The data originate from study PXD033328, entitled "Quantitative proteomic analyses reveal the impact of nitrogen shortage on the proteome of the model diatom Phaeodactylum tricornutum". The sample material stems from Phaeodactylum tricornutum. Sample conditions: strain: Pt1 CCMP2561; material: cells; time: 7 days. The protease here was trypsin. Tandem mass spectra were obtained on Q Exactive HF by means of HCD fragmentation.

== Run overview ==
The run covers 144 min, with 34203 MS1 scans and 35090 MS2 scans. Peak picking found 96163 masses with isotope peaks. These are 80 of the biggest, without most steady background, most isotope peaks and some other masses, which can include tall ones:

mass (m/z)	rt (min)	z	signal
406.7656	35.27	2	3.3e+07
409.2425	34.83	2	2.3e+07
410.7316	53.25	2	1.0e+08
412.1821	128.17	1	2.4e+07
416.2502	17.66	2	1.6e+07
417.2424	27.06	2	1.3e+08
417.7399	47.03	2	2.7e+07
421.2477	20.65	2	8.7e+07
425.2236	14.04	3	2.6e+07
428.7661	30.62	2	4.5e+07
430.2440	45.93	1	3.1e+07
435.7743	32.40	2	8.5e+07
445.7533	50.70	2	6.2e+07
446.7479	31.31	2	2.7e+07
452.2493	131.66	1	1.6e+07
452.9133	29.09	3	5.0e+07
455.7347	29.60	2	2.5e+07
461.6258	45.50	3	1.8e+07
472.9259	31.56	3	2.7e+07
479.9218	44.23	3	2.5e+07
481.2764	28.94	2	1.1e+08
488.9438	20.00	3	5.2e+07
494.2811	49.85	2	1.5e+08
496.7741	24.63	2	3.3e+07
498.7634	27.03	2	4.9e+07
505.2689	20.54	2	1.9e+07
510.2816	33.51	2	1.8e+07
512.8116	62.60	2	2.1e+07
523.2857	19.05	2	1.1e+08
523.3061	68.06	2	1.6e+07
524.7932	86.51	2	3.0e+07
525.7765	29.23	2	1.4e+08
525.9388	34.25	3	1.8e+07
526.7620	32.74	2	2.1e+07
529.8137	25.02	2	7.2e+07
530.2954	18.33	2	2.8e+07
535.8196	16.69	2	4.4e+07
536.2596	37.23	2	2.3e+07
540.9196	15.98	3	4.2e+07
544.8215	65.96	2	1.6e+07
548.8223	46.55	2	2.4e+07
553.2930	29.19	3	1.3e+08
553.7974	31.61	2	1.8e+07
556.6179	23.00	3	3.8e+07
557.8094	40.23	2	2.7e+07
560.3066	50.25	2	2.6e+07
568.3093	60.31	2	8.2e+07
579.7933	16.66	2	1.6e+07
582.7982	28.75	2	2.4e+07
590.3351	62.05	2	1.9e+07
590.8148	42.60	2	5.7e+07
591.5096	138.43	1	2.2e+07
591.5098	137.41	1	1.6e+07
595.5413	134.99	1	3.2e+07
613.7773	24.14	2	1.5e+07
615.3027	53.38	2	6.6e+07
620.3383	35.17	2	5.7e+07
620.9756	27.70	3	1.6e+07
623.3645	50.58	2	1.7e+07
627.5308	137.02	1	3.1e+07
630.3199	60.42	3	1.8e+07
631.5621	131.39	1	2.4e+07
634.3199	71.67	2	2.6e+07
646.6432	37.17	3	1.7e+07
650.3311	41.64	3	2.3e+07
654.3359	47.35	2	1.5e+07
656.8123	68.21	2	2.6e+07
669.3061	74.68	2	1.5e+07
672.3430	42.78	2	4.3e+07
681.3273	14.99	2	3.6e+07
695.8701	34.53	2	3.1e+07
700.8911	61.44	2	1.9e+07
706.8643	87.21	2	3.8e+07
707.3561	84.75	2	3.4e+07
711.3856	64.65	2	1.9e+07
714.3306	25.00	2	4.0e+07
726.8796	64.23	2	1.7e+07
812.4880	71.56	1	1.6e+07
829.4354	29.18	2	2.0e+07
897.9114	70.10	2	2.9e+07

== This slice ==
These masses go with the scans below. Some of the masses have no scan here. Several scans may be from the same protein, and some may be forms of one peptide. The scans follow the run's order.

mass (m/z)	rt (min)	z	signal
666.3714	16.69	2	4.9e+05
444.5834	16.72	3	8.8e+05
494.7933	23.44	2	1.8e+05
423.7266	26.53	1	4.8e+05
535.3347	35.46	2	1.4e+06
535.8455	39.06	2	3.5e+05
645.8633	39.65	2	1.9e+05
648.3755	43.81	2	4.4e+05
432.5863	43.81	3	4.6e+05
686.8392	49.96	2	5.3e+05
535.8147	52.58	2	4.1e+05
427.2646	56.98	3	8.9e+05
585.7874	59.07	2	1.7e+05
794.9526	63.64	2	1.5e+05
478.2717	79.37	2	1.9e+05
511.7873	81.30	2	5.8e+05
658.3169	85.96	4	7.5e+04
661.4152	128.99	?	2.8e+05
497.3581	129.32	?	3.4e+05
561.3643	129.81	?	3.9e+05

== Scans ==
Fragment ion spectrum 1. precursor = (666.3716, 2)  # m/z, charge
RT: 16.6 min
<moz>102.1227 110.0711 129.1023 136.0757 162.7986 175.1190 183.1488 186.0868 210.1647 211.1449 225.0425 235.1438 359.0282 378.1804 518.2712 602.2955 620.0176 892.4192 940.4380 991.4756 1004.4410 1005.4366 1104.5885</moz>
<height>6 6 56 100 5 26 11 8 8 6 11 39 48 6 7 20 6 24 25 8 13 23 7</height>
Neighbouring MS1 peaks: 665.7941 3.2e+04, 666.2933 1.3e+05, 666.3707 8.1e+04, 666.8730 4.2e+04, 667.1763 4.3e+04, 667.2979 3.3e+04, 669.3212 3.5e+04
Potential peptides:
1. KVIVGEVQTC[Carbamidomethyl]AK: 90%
Protein: J domain-containing protein (PHATRDRAFT_38015, B7G4P7)
Identified fragments: 378.1804 -> y3; 892.4192 -> y8; 991.4756 -> y9; 1104.5885 -> y10; 129.1023 -> y1-18; 211.1449 -> b2-17

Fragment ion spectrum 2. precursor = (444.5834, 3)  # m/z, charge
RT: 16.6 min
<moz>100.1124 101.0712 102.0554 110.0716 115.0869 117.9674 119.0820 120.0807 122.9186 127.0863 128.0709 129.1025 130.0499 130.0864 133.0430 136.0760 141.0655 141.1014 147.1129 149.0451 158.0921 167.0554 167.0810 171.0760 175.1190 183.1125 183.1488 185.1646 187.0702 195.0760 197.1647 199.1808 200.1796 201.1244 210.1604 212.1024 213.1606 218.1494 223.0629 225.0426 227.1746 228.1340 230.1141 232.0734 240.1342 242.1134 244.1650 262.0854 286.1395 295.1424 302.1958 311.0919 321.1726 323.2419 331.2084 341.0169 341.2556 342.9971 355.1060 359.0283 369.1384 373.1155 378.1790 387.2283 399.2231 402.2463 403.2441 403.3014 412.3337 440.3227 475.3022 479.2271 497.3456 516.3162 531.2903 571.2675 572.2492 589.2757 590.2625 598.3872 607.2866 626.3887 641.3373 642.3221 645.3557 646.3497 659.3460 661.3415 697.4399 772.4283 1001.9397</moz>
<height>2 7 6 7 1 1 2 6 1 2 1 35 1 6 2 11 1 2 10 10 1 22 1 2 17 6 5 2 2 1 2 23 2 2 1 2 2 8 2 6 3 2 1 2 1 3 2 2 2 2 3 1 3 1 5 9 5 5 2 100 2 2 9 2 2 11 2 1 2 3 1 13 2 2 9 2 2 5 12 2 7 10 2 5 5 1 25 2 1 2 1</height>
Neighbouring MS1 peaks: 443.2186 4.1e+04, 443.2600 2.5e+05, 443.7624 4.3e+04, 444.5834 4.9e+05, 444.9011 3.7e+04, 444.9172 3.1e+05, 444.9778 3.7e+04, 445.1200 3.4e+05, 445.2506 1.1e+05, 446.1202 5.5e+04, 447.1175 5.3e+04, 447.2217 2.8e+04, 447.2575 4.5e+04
Potential peptides:
1. KVIVGEVQTC[Carbamidomethyl]AK: 99%
Protein: J domain-containing protein (PHATRDRAFT_38015, B7G4P7)
Identified fragments: 147.1129 -> y1; 218.1494 -> y2; 378.1790 -> y3; 479.2271 -> y4; 607.2866 -> y5; 341.2556 -> b3; 440.3227 -> b4; 497.3456 -> b5; 626.3887 -> b6; 129.1025 -> y1-18; 130.0864 -> y1-17; 201.1244 -> y2-17; 589.2757 -> y5-18; 590.2625 -> y5-17; 295.1424 -> y5-18^2; 210.1604 -> b2-18; 323.2419 -> b3-18; 200.1796 -> a2; 101.0712 -> imm Q; 102.0554 -> imm E; 133.0430 -> imm C(cam)

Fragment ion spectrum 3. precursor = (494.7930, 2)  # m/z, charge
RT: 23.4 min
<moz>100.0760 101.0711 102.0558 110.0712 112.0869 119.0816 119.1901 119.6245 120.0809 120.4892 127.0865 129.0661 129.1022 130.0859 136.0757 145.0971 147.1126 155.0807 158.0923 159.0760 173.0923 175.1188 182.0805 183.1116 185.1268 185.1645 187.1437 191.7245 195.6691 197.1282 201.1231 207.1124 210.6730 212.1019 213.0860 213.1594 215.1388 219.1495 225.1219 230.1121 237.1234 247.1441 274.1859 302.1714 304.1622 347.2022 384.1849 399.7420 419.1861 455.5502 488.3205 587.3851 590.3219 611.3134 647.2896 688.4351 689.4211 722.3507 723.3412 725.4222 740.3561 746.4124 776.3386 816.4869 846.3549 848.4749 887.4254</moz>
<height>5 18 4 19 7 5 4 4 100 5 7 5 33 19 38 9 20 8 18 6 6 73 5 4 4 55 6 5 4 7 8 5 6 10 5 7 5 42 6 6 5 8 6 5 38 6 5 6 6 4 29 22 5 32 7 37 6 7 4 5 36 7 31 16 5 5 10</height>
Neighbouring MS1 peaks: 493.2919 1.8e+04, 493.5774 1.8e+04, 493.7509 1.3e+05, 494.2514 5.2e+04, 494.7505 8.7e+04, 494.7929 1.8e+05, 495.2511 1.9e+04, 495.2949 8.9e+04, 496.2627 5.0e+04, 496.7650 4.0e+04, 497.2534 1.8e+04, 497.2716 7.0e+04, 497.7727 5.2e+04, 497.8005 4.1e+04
Potential peptides:
1. ATQTVTLVR: 99%
Protein: Nudix hydrolase domain-containing protein (PTTT1_LOCUS52813, A0A8J9XD27)
Identified fragments: 175.1188 -> y1; 274.1859 -> y2; 488.3205 -> y4; 587.3851 -> y5; 688.4351 -> y6; 816.4869 -> y7; 173.0923 -> b2; 158.0923 -> y1-17; 399.7420 -> y7-18^2; 155.0807 -> b2-18; 384.1849 -> b4-18; 145.0971 -> a2; 302.1714 -> int(TVT); 101.0711 -> imm Q; 112.0869 -> imm R-17

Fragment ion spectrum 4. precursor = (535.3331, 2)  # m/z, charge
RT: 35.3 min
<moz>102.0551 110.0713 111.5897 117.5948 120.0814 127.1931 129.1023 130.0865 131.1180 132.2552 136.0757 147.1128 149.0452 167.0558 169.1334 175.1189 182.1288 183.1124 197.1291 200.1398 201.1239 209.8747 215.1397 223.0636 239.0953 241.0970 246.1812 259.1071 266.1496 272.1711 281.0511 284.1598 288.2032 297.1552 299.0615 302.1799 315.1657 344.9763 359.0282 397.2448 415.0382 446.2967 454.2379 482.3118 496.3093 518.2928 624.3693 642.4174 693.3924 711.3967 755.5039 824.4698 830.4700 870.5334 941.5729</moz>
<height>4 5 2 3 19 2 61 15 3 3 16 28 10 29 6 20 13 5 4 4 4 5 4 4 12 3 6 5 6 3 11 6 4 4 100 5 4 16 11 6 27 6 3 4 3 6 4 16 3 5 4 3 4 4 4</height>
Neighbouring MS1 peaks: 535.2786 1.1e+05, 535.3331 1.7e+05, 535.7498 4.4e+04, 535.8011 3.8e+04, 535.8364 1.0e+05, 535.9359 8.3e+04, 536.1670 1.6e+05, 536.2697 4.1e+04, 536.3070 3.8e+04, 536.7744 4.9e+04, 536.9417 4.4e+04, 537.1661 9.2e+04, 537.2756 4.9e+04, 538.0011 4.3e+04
Potential peptides:
1. KADLPVSIVK: 99%
Protein: Gelosin/severin like protein (GEL3, B7FUJ2)
Identified fragments: 147.1128 -> y1; 246.1812 -> y2; 446.2967 -> y4; 642.4174 -> y6; 755.5039 -> y7; 870.5334 -> y8; 941.5729 -> y9; 200.1398 -> b2; 315.1657 -> b3; 624.3693 -> b6; 711.3967 -> b7; 129.1023 -> y1-18; 130.0865 -> y1-17; 182.1288 -> b2-18; 183.1124 -> b2-17; 297.1552 -> b3-18; 693.3924 -> b7-18; 266.1496 -> int(PVS-18); 284.1598 -> int(PVS); 397.2448 -> int(LPVS); 496.3093 -> int(PVSIV)

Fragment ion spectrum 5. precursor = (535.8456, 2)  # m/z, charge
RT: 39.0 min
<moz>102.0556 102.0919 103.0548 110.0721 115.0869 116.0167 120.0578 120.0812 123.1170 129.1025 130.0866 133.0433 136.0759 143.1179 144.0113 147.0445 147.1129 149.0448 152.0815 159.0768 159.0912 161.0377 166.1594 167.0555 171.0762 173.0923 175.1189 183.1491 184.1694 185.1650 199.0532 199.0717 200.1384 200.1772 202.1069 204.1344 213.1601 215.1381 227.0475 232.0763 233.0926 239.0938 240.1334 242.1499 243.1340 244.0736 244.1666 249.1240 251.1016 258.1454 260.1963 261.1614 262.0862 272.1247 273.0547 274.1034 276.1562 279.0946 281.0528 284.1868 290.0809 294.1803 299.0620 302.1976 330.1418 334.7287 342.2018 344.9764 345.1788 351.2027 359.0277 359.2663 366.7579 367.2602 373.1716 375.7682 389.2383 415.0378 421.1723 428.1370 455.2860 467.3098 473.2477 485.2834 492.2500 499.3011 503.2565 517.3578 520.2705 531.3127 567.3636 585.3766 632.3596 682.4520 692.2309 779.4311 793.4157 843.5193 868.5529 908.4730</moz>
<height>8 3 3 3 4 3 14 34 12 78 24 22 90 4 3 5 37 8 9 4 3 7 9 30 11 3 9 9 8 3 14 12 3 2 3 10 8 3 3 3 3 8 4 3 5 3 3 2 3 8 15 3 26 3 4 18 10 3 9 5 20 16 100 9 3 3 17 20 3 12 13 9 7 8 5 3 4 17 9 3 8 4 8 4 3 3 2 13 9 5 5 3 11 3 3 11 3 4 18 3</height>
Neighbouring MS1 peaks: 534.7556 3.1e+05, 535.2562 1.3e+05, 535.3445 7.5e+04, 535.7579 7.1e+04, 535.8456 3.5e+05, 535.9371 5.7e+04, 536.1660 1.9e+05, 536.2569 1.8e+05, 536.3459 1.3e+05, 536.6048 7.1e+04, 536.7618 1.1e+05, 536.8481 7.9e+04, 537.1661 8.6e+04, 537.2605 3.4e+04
Potential peptides:
1. KVLEVLIEK: 90%
Protein: J domain-containing protein (PHATRDRAFT_38015, B7G4P7)
Identified fragments: 147.1129 -> y1; 276.1562 -> y2; 389.2383 -> y3; 843.5193 -> y7; 682.4520 -> b6; 129.1025 -> y1-18; 130.0866 -> y1-17; 258.1454 -> y2-18; 200.1772 -> a2; 102.0556 -> imm E
Probable second peptide in the scan: C[Carbamidomethyl]EFTGDVLK, charge 2, m/z 534.76; its peaks: 260.1963 -> y2; 290.0809 -> b2; 359.2663 -> y3; 531.3127 -> y5; 632.3596 -> y6; 779.4311 -> y7; 908.4730 -> y8

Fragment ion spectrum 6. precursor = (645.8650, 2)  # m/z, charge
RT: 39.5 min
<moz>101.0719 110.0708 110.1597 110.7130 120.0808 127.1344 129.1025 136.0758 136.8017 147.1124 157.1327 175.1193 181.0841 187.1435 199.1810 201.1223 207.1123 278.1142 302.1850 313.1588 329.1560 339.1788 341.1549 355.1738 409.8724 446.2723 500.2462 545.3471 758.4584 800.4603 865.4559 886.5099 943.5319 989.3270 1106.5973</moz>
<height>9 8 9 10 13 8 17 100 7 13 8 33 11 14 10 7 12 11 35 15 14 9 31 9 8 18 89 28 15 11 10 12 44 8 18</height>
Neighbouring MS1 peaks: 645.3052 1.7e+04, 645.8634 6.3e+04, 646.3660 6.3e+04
Potential peptides:
1. LAYGGANVVVTAR: 99%
Protein: Uncharacterized protein (PTTT1_LOCUS16408, A0A8J9X2U7)
Identified fragments: 175.1193 -> y1; 446.2723 -> y4; 545.3471 -> y5; 758.4584 -> y7; 886.5099 -> y9; 943.5319 -> y10; 1106.5973 -> y11; 157.1327 -> a2; 201.1223 -> int(VT); 278.1142 -> int(YGG); 136.0758 -> imm Y

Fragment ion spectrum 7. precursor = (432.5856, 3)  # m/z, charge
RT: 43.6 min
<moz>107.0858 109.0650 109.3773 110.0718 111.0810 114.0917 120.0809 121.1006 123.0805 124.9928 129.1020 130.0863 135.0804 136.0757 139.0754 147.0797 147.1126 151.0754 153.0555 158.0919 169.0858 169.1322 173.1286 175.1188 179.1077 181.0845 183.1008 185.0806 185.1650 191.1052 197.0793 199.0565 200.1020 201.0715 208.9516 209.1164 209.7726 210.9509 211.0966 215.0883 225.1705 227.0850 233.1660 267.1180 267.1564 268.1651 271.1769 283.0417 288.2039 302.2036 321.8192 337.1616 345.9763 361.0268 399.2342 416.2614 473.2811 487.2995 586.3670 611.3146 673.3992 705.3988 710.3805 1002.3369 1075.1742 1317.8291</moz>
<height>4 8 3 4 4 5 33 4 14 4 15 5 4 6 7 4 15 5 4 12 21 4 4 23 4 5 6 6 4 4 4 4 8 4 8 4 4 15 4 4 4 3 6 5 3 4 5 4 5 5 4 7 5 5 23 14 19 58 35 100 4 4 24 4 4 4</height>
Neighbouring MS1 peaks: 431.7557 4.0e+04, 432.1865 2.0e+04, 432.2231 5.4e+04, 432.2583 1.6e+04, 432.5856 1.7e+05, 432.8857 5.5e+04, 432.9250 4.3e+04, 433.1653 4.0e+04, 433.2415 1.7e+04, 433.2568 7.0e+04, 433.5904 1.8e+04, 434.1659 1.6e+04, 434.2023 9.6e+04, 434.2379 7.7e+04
Potential peptides:
1. RLEPDVVAQLR: 99%
Protein: J domain-containing protein (PHATRDRAFT_38015, B7G4P7)
Identified fragments: 175.1188 -> y1; 288.2039 -> y2; 416.2614 -> y3; 487.2995 -> y4; 586.3670 -> y5; 399.2342 -> b3; 611.3146 -> b5; 710.3805 -> b6; 158.0919 -> y1-17; 271.1769 -> y2-17; 200.1020 -> int(AQ)

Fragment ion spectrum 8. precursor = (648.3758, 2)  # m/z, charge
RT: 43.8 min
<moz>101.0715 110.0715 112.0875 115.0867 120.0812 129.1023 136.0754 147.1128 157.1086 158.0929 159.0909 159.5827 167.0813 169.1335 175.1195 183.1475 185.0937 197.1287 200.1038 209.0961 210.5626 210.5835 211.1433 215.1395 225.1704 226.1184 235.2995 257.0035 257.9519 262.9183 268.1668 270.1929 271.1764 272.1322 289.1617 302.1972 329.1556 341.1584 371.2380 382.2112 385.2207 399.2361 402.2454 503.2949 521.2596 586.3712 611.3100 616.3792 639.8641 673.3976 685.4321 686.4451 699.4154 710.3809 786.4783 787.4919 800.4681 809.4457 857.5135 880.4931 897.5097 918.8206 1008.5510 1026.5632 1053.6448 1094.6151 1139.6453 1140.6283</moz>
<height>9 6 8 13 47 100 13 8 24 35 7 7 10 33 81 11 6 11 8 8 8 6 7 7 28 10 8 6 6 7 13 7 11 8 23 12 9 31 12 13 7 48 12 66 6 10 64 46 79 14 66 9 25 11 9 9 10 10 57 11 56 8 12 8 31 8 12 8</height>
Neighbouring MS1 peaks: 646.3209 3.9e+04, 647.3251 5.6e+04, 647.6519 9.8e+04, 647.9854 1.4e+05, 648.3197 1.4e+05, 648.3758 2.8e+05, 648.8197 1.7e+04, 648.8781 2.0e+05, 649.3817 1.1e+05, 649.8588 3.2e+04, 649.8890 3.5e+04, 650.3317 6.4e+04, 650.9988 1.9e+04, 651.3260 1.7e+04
Same neutral mass as scan 7, in a different charge state and at about the same time. The peaks in common include that scan's b3, b5, b6, y1 and y5.
Potential peptides:
1. RLEPDVVAQLR: 99%
Protein: J domain-containing protein (PHATRDRAFT_38015, B7G4P7)
Identified fragments: 175.1195 -> y1; 586.3712 -> y5; 685.4321 -> y6; 800.4681 -> y7; 897.5097 -> y8; 1026.5632 -> y9; 1139.6453 -> y10; 270.1929 -> b2; 399.2361 -> b3; 611.3100 -> b5; 710.3809 -> b6; 809.4457 -> b7; 880.4931 -> b8; 1008.5510 -> b9; 157.1086 -> y1-18; 158.0929 -> y1-17; 271.1764 -> y2-17; 382.2112 -> b3-17; 371.2380 -> a3; 639.8641 -> p-17^2; 101.0715 -> imm Q; 112.0875 -> imm R-17

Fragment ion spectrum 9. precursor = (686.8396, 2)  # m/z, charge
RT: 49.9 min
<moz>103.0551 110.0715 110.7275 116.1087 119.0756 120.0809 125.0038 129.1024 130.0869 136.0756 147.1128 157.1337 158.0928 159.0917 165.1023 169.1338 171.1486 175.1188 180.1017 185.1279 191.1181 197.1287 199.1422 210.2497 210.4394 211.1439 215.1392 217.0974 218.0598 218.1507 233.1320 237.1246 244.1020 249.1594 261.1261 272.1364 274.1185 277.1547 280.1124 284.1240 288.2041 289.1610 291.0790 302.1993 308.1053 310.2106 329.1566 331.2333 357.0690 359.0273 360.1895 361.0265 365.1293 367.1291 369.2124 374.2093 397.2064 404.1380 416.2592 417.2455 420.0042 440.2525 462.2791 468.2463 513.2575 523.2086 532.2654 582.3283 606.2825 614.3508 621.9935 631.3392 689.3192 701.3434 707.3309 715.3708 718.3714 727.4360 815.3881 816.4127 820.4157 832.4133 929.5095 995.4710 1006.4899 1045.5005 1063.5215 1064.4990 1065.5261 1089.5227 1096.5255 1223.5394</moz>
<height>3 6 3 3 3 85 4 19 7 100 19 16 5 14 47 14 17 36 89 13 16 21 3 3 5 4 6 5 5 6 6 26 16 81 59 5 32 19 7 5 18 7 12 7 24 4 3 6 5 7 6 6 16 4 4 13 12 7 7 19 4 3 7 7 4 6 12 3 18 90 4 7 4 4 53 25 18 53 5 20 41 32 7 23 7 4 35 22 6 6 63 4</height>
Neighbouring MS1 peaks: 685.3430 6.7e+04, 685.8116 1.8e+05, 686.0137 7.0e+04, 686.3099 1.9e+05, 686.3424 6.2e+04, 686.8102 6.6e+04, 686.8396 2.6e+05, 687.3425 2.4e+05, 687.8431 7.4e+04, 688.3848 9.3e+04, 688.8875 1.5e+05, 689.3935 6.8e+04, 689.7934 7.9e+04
Potential peptides:
1. YITYNSVDELR: 99%
Protein: acetylornithine transaminase (PHATRDRAFT_50577, B7GEJ6)
Identified fragments: 175.1188 -> y1; 288.2041 -> y2; 417.2455 -> y3; 631.3392 -> y5; 718.3714 -> y6; 832.4133 -> y7; 995.4710 -> y8; 1096.5255 -> y9; 277.1547 -> b2; 158.0928 -> y1-17; 701.3434 -> y6-17; 815.3881 -> y7-17; 360.1895 -> b3-18; 249.1594 -> a2; 136.0756 -> imm Y

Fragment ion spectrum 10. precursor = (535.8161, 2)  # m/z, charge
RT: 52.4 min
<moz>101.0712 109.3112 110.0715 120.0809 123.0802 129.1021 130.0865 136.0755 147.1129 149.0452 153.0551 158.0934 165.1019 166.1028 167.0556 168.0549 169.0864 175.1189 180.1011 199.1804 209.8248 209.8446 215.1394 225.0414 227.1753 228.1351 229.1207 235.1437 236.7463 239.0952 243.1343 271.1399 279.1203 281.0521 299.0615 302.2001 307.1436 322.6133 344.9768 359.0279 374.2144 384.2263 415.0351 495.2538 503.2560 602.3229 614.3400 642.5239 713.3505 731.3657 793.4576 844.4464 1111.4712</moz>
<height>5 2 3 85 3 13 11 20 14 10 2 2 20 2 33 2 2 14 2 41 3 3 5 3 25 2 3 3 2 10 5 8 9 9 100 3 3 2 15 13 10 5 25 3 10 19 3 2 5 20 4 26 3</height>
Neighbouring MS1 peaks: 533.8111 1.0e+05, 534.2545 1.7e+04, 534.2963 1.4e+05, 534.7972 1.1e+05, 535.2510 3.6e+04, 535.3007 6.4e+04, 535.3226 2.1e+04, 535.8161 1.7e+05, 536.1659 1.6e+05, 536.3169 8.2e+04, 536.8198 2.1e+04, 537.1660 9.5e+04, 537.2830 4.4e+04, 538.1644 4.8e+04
Potential peptides:
1. LLLEVEAAGR: 99%
Protein: HSF-type DNA-binding domain-containing protein (PHATRDRAFT_43363, B7FS04)
Identified fragments: 175.1189 -> y1; 374.2144 -> y4; 503.2560 -> y5; 602.3229 -> y6; 731.3657 -> y7; 844.4464 -> y8; 227.1753 -> b2; 158.0934 -> y1-17; 713.3505 -> y7-18; 199.1804 -> a2

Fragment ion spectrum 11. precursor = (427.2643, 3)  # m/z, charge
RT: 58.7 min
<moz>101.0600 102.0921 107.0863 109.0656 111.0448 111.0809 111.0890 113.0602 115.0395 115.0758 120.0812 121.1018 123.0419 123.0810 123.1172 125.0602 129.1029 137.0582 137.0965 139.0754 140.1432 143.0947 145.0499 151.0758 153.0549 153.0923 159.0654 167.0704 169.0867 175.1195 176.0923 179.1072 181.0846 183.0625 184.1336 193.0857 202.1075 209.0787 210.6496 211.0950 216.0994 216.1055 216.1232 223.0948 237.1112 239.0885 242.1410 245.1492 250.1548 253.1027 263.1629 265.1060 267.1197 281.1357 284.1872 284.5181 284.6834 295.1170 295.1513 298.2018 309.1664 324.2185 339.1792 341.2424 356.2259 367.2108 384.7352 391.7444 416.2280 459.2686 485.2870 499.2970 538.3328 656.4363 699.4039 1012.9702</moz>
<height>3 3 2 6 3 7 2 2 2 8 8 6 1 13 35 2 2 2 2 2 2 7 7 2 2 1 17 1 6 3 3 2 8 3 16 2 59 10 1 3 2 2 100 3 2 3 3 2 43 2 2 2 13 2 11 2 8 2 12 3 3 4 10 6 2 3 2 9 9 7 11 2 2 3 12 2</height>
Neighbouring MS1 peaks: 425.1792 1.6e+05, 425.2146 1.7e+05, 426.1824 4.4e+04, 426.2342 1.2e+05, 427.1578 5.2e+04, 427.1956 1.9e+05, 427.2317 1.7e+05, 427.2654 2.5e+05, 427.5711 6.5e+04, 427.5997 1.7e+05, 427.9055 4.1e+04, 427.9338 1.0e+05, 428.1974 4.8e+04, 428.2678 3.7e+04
Potential peptides: unknown

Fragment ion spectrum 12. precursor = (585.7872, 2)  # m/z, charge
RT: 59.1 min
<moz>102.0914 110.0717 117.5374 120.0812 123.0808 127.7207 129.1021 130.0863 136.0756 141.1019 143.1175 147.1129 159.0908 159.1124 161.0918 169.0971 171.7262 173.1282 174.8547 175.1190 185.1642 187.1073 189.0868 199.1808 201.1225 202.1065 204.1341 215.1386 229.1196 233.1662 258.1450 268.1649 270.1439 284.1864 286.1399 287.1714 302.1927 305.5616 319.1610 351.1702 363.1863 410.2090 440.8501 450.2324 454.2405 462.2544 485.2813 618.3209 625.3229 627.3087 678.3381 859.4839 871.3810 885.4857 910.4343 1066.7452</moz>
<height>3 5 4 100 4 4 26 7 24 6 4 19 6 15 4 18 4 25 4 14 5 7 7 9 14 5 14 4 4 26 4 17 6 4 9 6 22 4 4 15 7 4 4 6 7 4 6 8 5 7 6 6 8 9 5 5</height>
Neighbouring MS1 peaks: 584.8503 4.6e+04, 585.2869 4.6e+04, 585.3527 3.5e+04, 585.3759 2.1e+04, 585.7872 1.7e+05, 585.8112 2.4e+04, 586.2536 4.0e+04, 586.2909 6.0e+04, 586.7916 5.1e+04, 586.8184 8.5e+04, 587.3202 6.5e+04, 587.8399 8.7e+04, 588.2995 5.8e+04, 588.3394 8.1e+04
Potential peptides:
1. VSLEDLYM[Oxidation]GK: 99%
Protein: J domain-containing protein (PHATRDRAFT_38015, B7G4P7)
Identified fragments: 147.1129 -> y1; 204.1341 -> y2; 351.1702 -> y3; 627.3087 -> y5; 871.3810 -> y7; 187.1073 -> b2; 129.1021 -> y1-18; 130.0863 -> y1-17; 287.1714 -> y3-64; 450.2324 -> y4-64; 169.0971 -> b2-18; 159.1124 -> a2; 136.0756 -> imm Y

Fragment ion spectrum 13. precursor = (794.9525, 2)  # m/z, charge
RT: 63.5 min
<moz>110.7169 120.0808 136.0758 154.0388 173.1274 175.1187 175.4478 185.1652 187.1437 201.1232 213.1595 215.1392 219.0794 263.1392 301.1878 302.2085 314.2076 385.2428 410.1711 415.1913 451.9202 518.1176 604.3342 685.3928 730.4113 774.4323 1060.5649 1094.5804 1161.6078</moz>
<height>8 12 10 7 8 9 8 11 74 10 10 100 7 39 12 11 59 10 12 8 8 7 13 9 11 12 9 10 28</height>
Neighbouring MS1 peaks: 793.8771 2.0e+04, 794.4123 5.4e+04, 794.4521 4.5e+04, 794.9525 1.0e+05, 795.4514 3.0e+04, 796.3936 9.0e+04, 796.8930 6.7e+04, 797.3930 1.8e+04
Potential peptides:
1. TIVITGGTAGLGLESAK as its M+1 isotope: 90%
Protein: Uncharacterized protein (PTTT1_LOCUS16408, A0A8J9X2U7)
Identified fragments: 604.3342 -> y6; 774.4323 -> y8; 1060.5649 -> y12; 1161.6078 -> y13; 215.1392 -> b2; 314.2076 -> b3; 201.1232 -> y2-17; 187.1437 -> a2; 185.1652 -> int(IV-28); 213.1595 -> int(IV)

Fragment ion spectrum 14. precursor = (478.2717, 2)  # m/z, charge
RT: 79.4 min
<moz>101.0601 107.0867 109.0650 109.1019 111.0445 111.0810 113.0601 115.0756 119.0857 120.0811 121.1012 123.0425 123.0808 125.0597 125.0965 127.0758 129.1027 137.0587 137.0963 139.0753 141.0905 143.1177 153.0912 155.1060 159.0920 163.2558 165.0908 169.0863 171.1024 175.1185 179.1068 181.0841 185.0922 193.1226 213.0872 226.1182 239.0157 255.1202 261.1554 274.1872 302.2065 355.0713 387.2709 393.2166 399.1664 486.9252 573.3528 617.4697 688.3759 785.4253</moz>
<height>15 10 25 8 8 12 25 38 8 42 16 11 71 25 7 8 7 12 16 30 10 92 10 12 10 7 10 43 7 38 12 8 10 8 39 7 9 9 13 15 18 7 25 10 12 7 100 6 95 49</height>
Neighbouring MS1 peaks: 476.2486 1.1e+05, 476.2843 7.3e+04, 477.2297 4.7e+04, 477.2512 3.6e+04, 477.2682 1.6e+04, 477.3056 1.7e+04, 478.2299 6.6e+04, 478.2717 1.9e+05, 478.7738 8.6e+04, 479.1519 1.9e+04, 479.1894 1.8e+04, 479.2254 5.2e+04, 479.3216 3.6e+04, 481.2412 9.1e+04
Potential peptides:
1. GLPDWLVR: 99%
Protein: NAD(P)-binding domain-containing protein (PTTT1_LOCUS31397, A0A8J9SAC1)
Identified fragments: 175.1185 -> y1; 274.1872 -> y2; 387.2709 -> y3; 573.3528 -> y4; 688.3759 -> y5; 785.4253 -> y6; 393.2166 -> y6^2; 143.1177 -> a2; 399.1664 -> int(PDW); 159.0920 -> imm W

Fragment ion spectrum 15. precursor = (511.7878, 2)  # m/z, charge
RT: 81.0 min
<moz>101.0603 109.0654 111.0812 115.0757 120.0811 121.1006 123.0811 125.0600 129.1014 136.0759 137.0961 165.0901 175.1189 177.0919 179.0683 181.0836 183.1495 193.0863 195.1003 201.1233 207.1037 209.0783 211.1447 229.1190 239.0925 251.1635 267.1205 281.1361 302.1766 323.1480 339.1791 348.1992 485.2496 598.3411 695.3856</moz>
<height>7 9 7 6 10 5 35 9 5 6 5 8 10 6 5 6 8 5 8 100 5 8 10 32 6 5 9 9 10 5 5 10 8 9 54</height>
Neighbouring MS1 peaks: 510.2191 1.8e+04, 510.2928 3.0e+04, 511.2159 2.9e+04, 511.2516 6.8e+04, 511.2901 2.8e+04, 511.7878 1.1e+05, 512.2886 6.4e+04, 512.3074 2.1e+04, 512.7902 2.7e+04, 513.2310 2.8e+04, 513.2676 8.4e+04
Potential peptides:
1. DIVPLYFR: 98%
Protein: HSF-type DNA-binding domain-containing protein (PHATRDRAFT_43363, B7FS04)
Identified fragments: 175.1189 -> y1; 485.2496 -> y3; 598.3411 -> y4; 695.3856 -> y5; 348.1992 -> y5^2; 229.1190 -> b2; 201.1233 -> a2; 183.1495 -> int(PL-28); 211.1447 -> int(PL); 120.0811 -> imm F; 136.0759 -> imm Y

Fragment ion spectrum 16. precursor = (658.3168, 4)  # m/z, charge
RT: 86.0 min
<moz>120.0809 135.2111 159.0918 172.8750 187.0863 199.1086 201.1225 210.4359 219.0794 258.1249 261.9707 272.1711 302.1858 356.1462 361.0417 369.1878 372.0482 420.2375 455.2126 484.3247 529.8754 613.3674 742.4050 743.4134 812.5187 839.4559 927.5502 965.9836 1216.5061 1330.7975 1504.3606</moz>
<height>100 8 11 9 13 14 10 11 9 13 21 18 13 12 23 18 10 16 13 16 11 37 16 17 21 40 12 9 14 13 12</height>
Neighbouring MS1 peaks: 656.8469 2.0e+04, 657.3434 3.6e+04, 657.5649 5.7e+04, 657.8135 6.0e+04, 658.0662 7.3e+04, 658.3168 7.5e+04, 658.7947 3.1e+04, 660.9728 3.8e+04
Potential peptides:
1. AWM[Oxidation]AAQDQPHENFVFPEEVLPR as its M+3 isotope: 90%
Protein: Photosystem II D2 protein (psbD, A0T097)
Identified fragments: 272.1711 -> y2; 484.3247 -> y4; 613.3674 -> y5; 742.4050 -> y6; 839.4559 -> y7; 420.2375 -> y7^2; 258.1249 -> b2; 219.0794 -> int(M[Oxidation]A); 356.1462 -> int(PEE); 455.2126 -> int(PEEV); 120.0809 -> imm F; 159.0918 -> imm W; 743.4134 -> y6+i

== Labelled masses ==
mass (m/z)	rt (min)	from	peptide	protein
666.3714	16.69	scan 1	KVIVGEVQTC[Carbamidomethyl]AK	J domain-containing protein (B7G4P7)
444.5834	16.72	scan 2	KVIVGEVQTC[Carbamidomethyl]AK	J domain-containing protein (B7G4P7)
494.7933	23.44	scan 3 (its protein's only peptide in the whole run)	ATQTVTLVR	Nudix hydrolase domain-containing protein (A0A8J9XD27) (rests on one peptide)
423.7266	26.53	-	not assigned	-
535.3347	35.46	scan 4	KADLPVSIVK	GEL3
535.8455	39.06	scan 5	KVLEVLIEK	J domain-containing protein (B7G4P7)
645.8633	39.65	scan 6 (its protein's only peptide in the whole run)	LAYGGANVVVTAR	Uncharacterized protein (A0A8J9X2U7) (rests on one peptide)
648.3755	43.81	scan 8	RLEPDVVAQLR	J domain-containing protein (B7G4P7)
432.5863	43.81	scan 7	RLEPDVVAQLR	J domain-containing protein (B7G4P7)
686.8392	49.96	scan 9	YITYNSVDELR	acetylornithine transaminase (B7GEJ6)
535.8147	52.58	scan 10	LLLEVEAAGR	HSF-type DNA-binding domain-containing protein (B7FS04)
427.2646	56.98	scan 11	not assigned	-
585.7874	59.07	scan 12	VSLEDLYM[Oxidation]GK	J domain-containing protein (B7G4P7)
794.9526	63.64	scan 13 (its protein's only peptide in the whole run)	TIVITGGTAGLGLESAK as its M+1 isotope	Uncharacterized protein (A0A8J9X2U7) (rests on one peptide)
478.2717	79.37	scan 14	GLPDWLVR	NAD(P)-binding domain-containing protein (A0A8J9SAC1)
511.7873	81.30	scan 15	DIVPLYFR	HSF-type DNA-binding domain-containing protein (B7FS04)
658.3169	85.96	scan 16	AWM[Oxidation]AAQDQPHENFVFPEEVLPR as its M+3 isotope	psbD
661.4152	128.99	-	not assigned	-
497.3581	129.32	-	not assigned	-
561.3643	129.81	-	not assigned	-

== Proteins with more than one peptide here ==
- Scans 1, 2, 5, 7, 8 and 12: 4 peptides of J domain-containing protein (PHATRDRAFT_38015, B7G4P7). These scans cover residues 122-131, 140-151, 193-201 and 329-339 of its 398 residues.
- Scans 6 and 13: 2 peptides of Uncharacterized protein (PTTT1_LOCUS16408, A0A8J9X2U7). These scans cover residues 47-63 and 65-77 of its 352 residues.
- Scans 10 and 15: 2 peptides of HSF-type DNA-binding domain-containing protein (PHATRDRAFT_43363, B7FS04). These scans cover residues 235-244 and 268-275 of its 367 residues.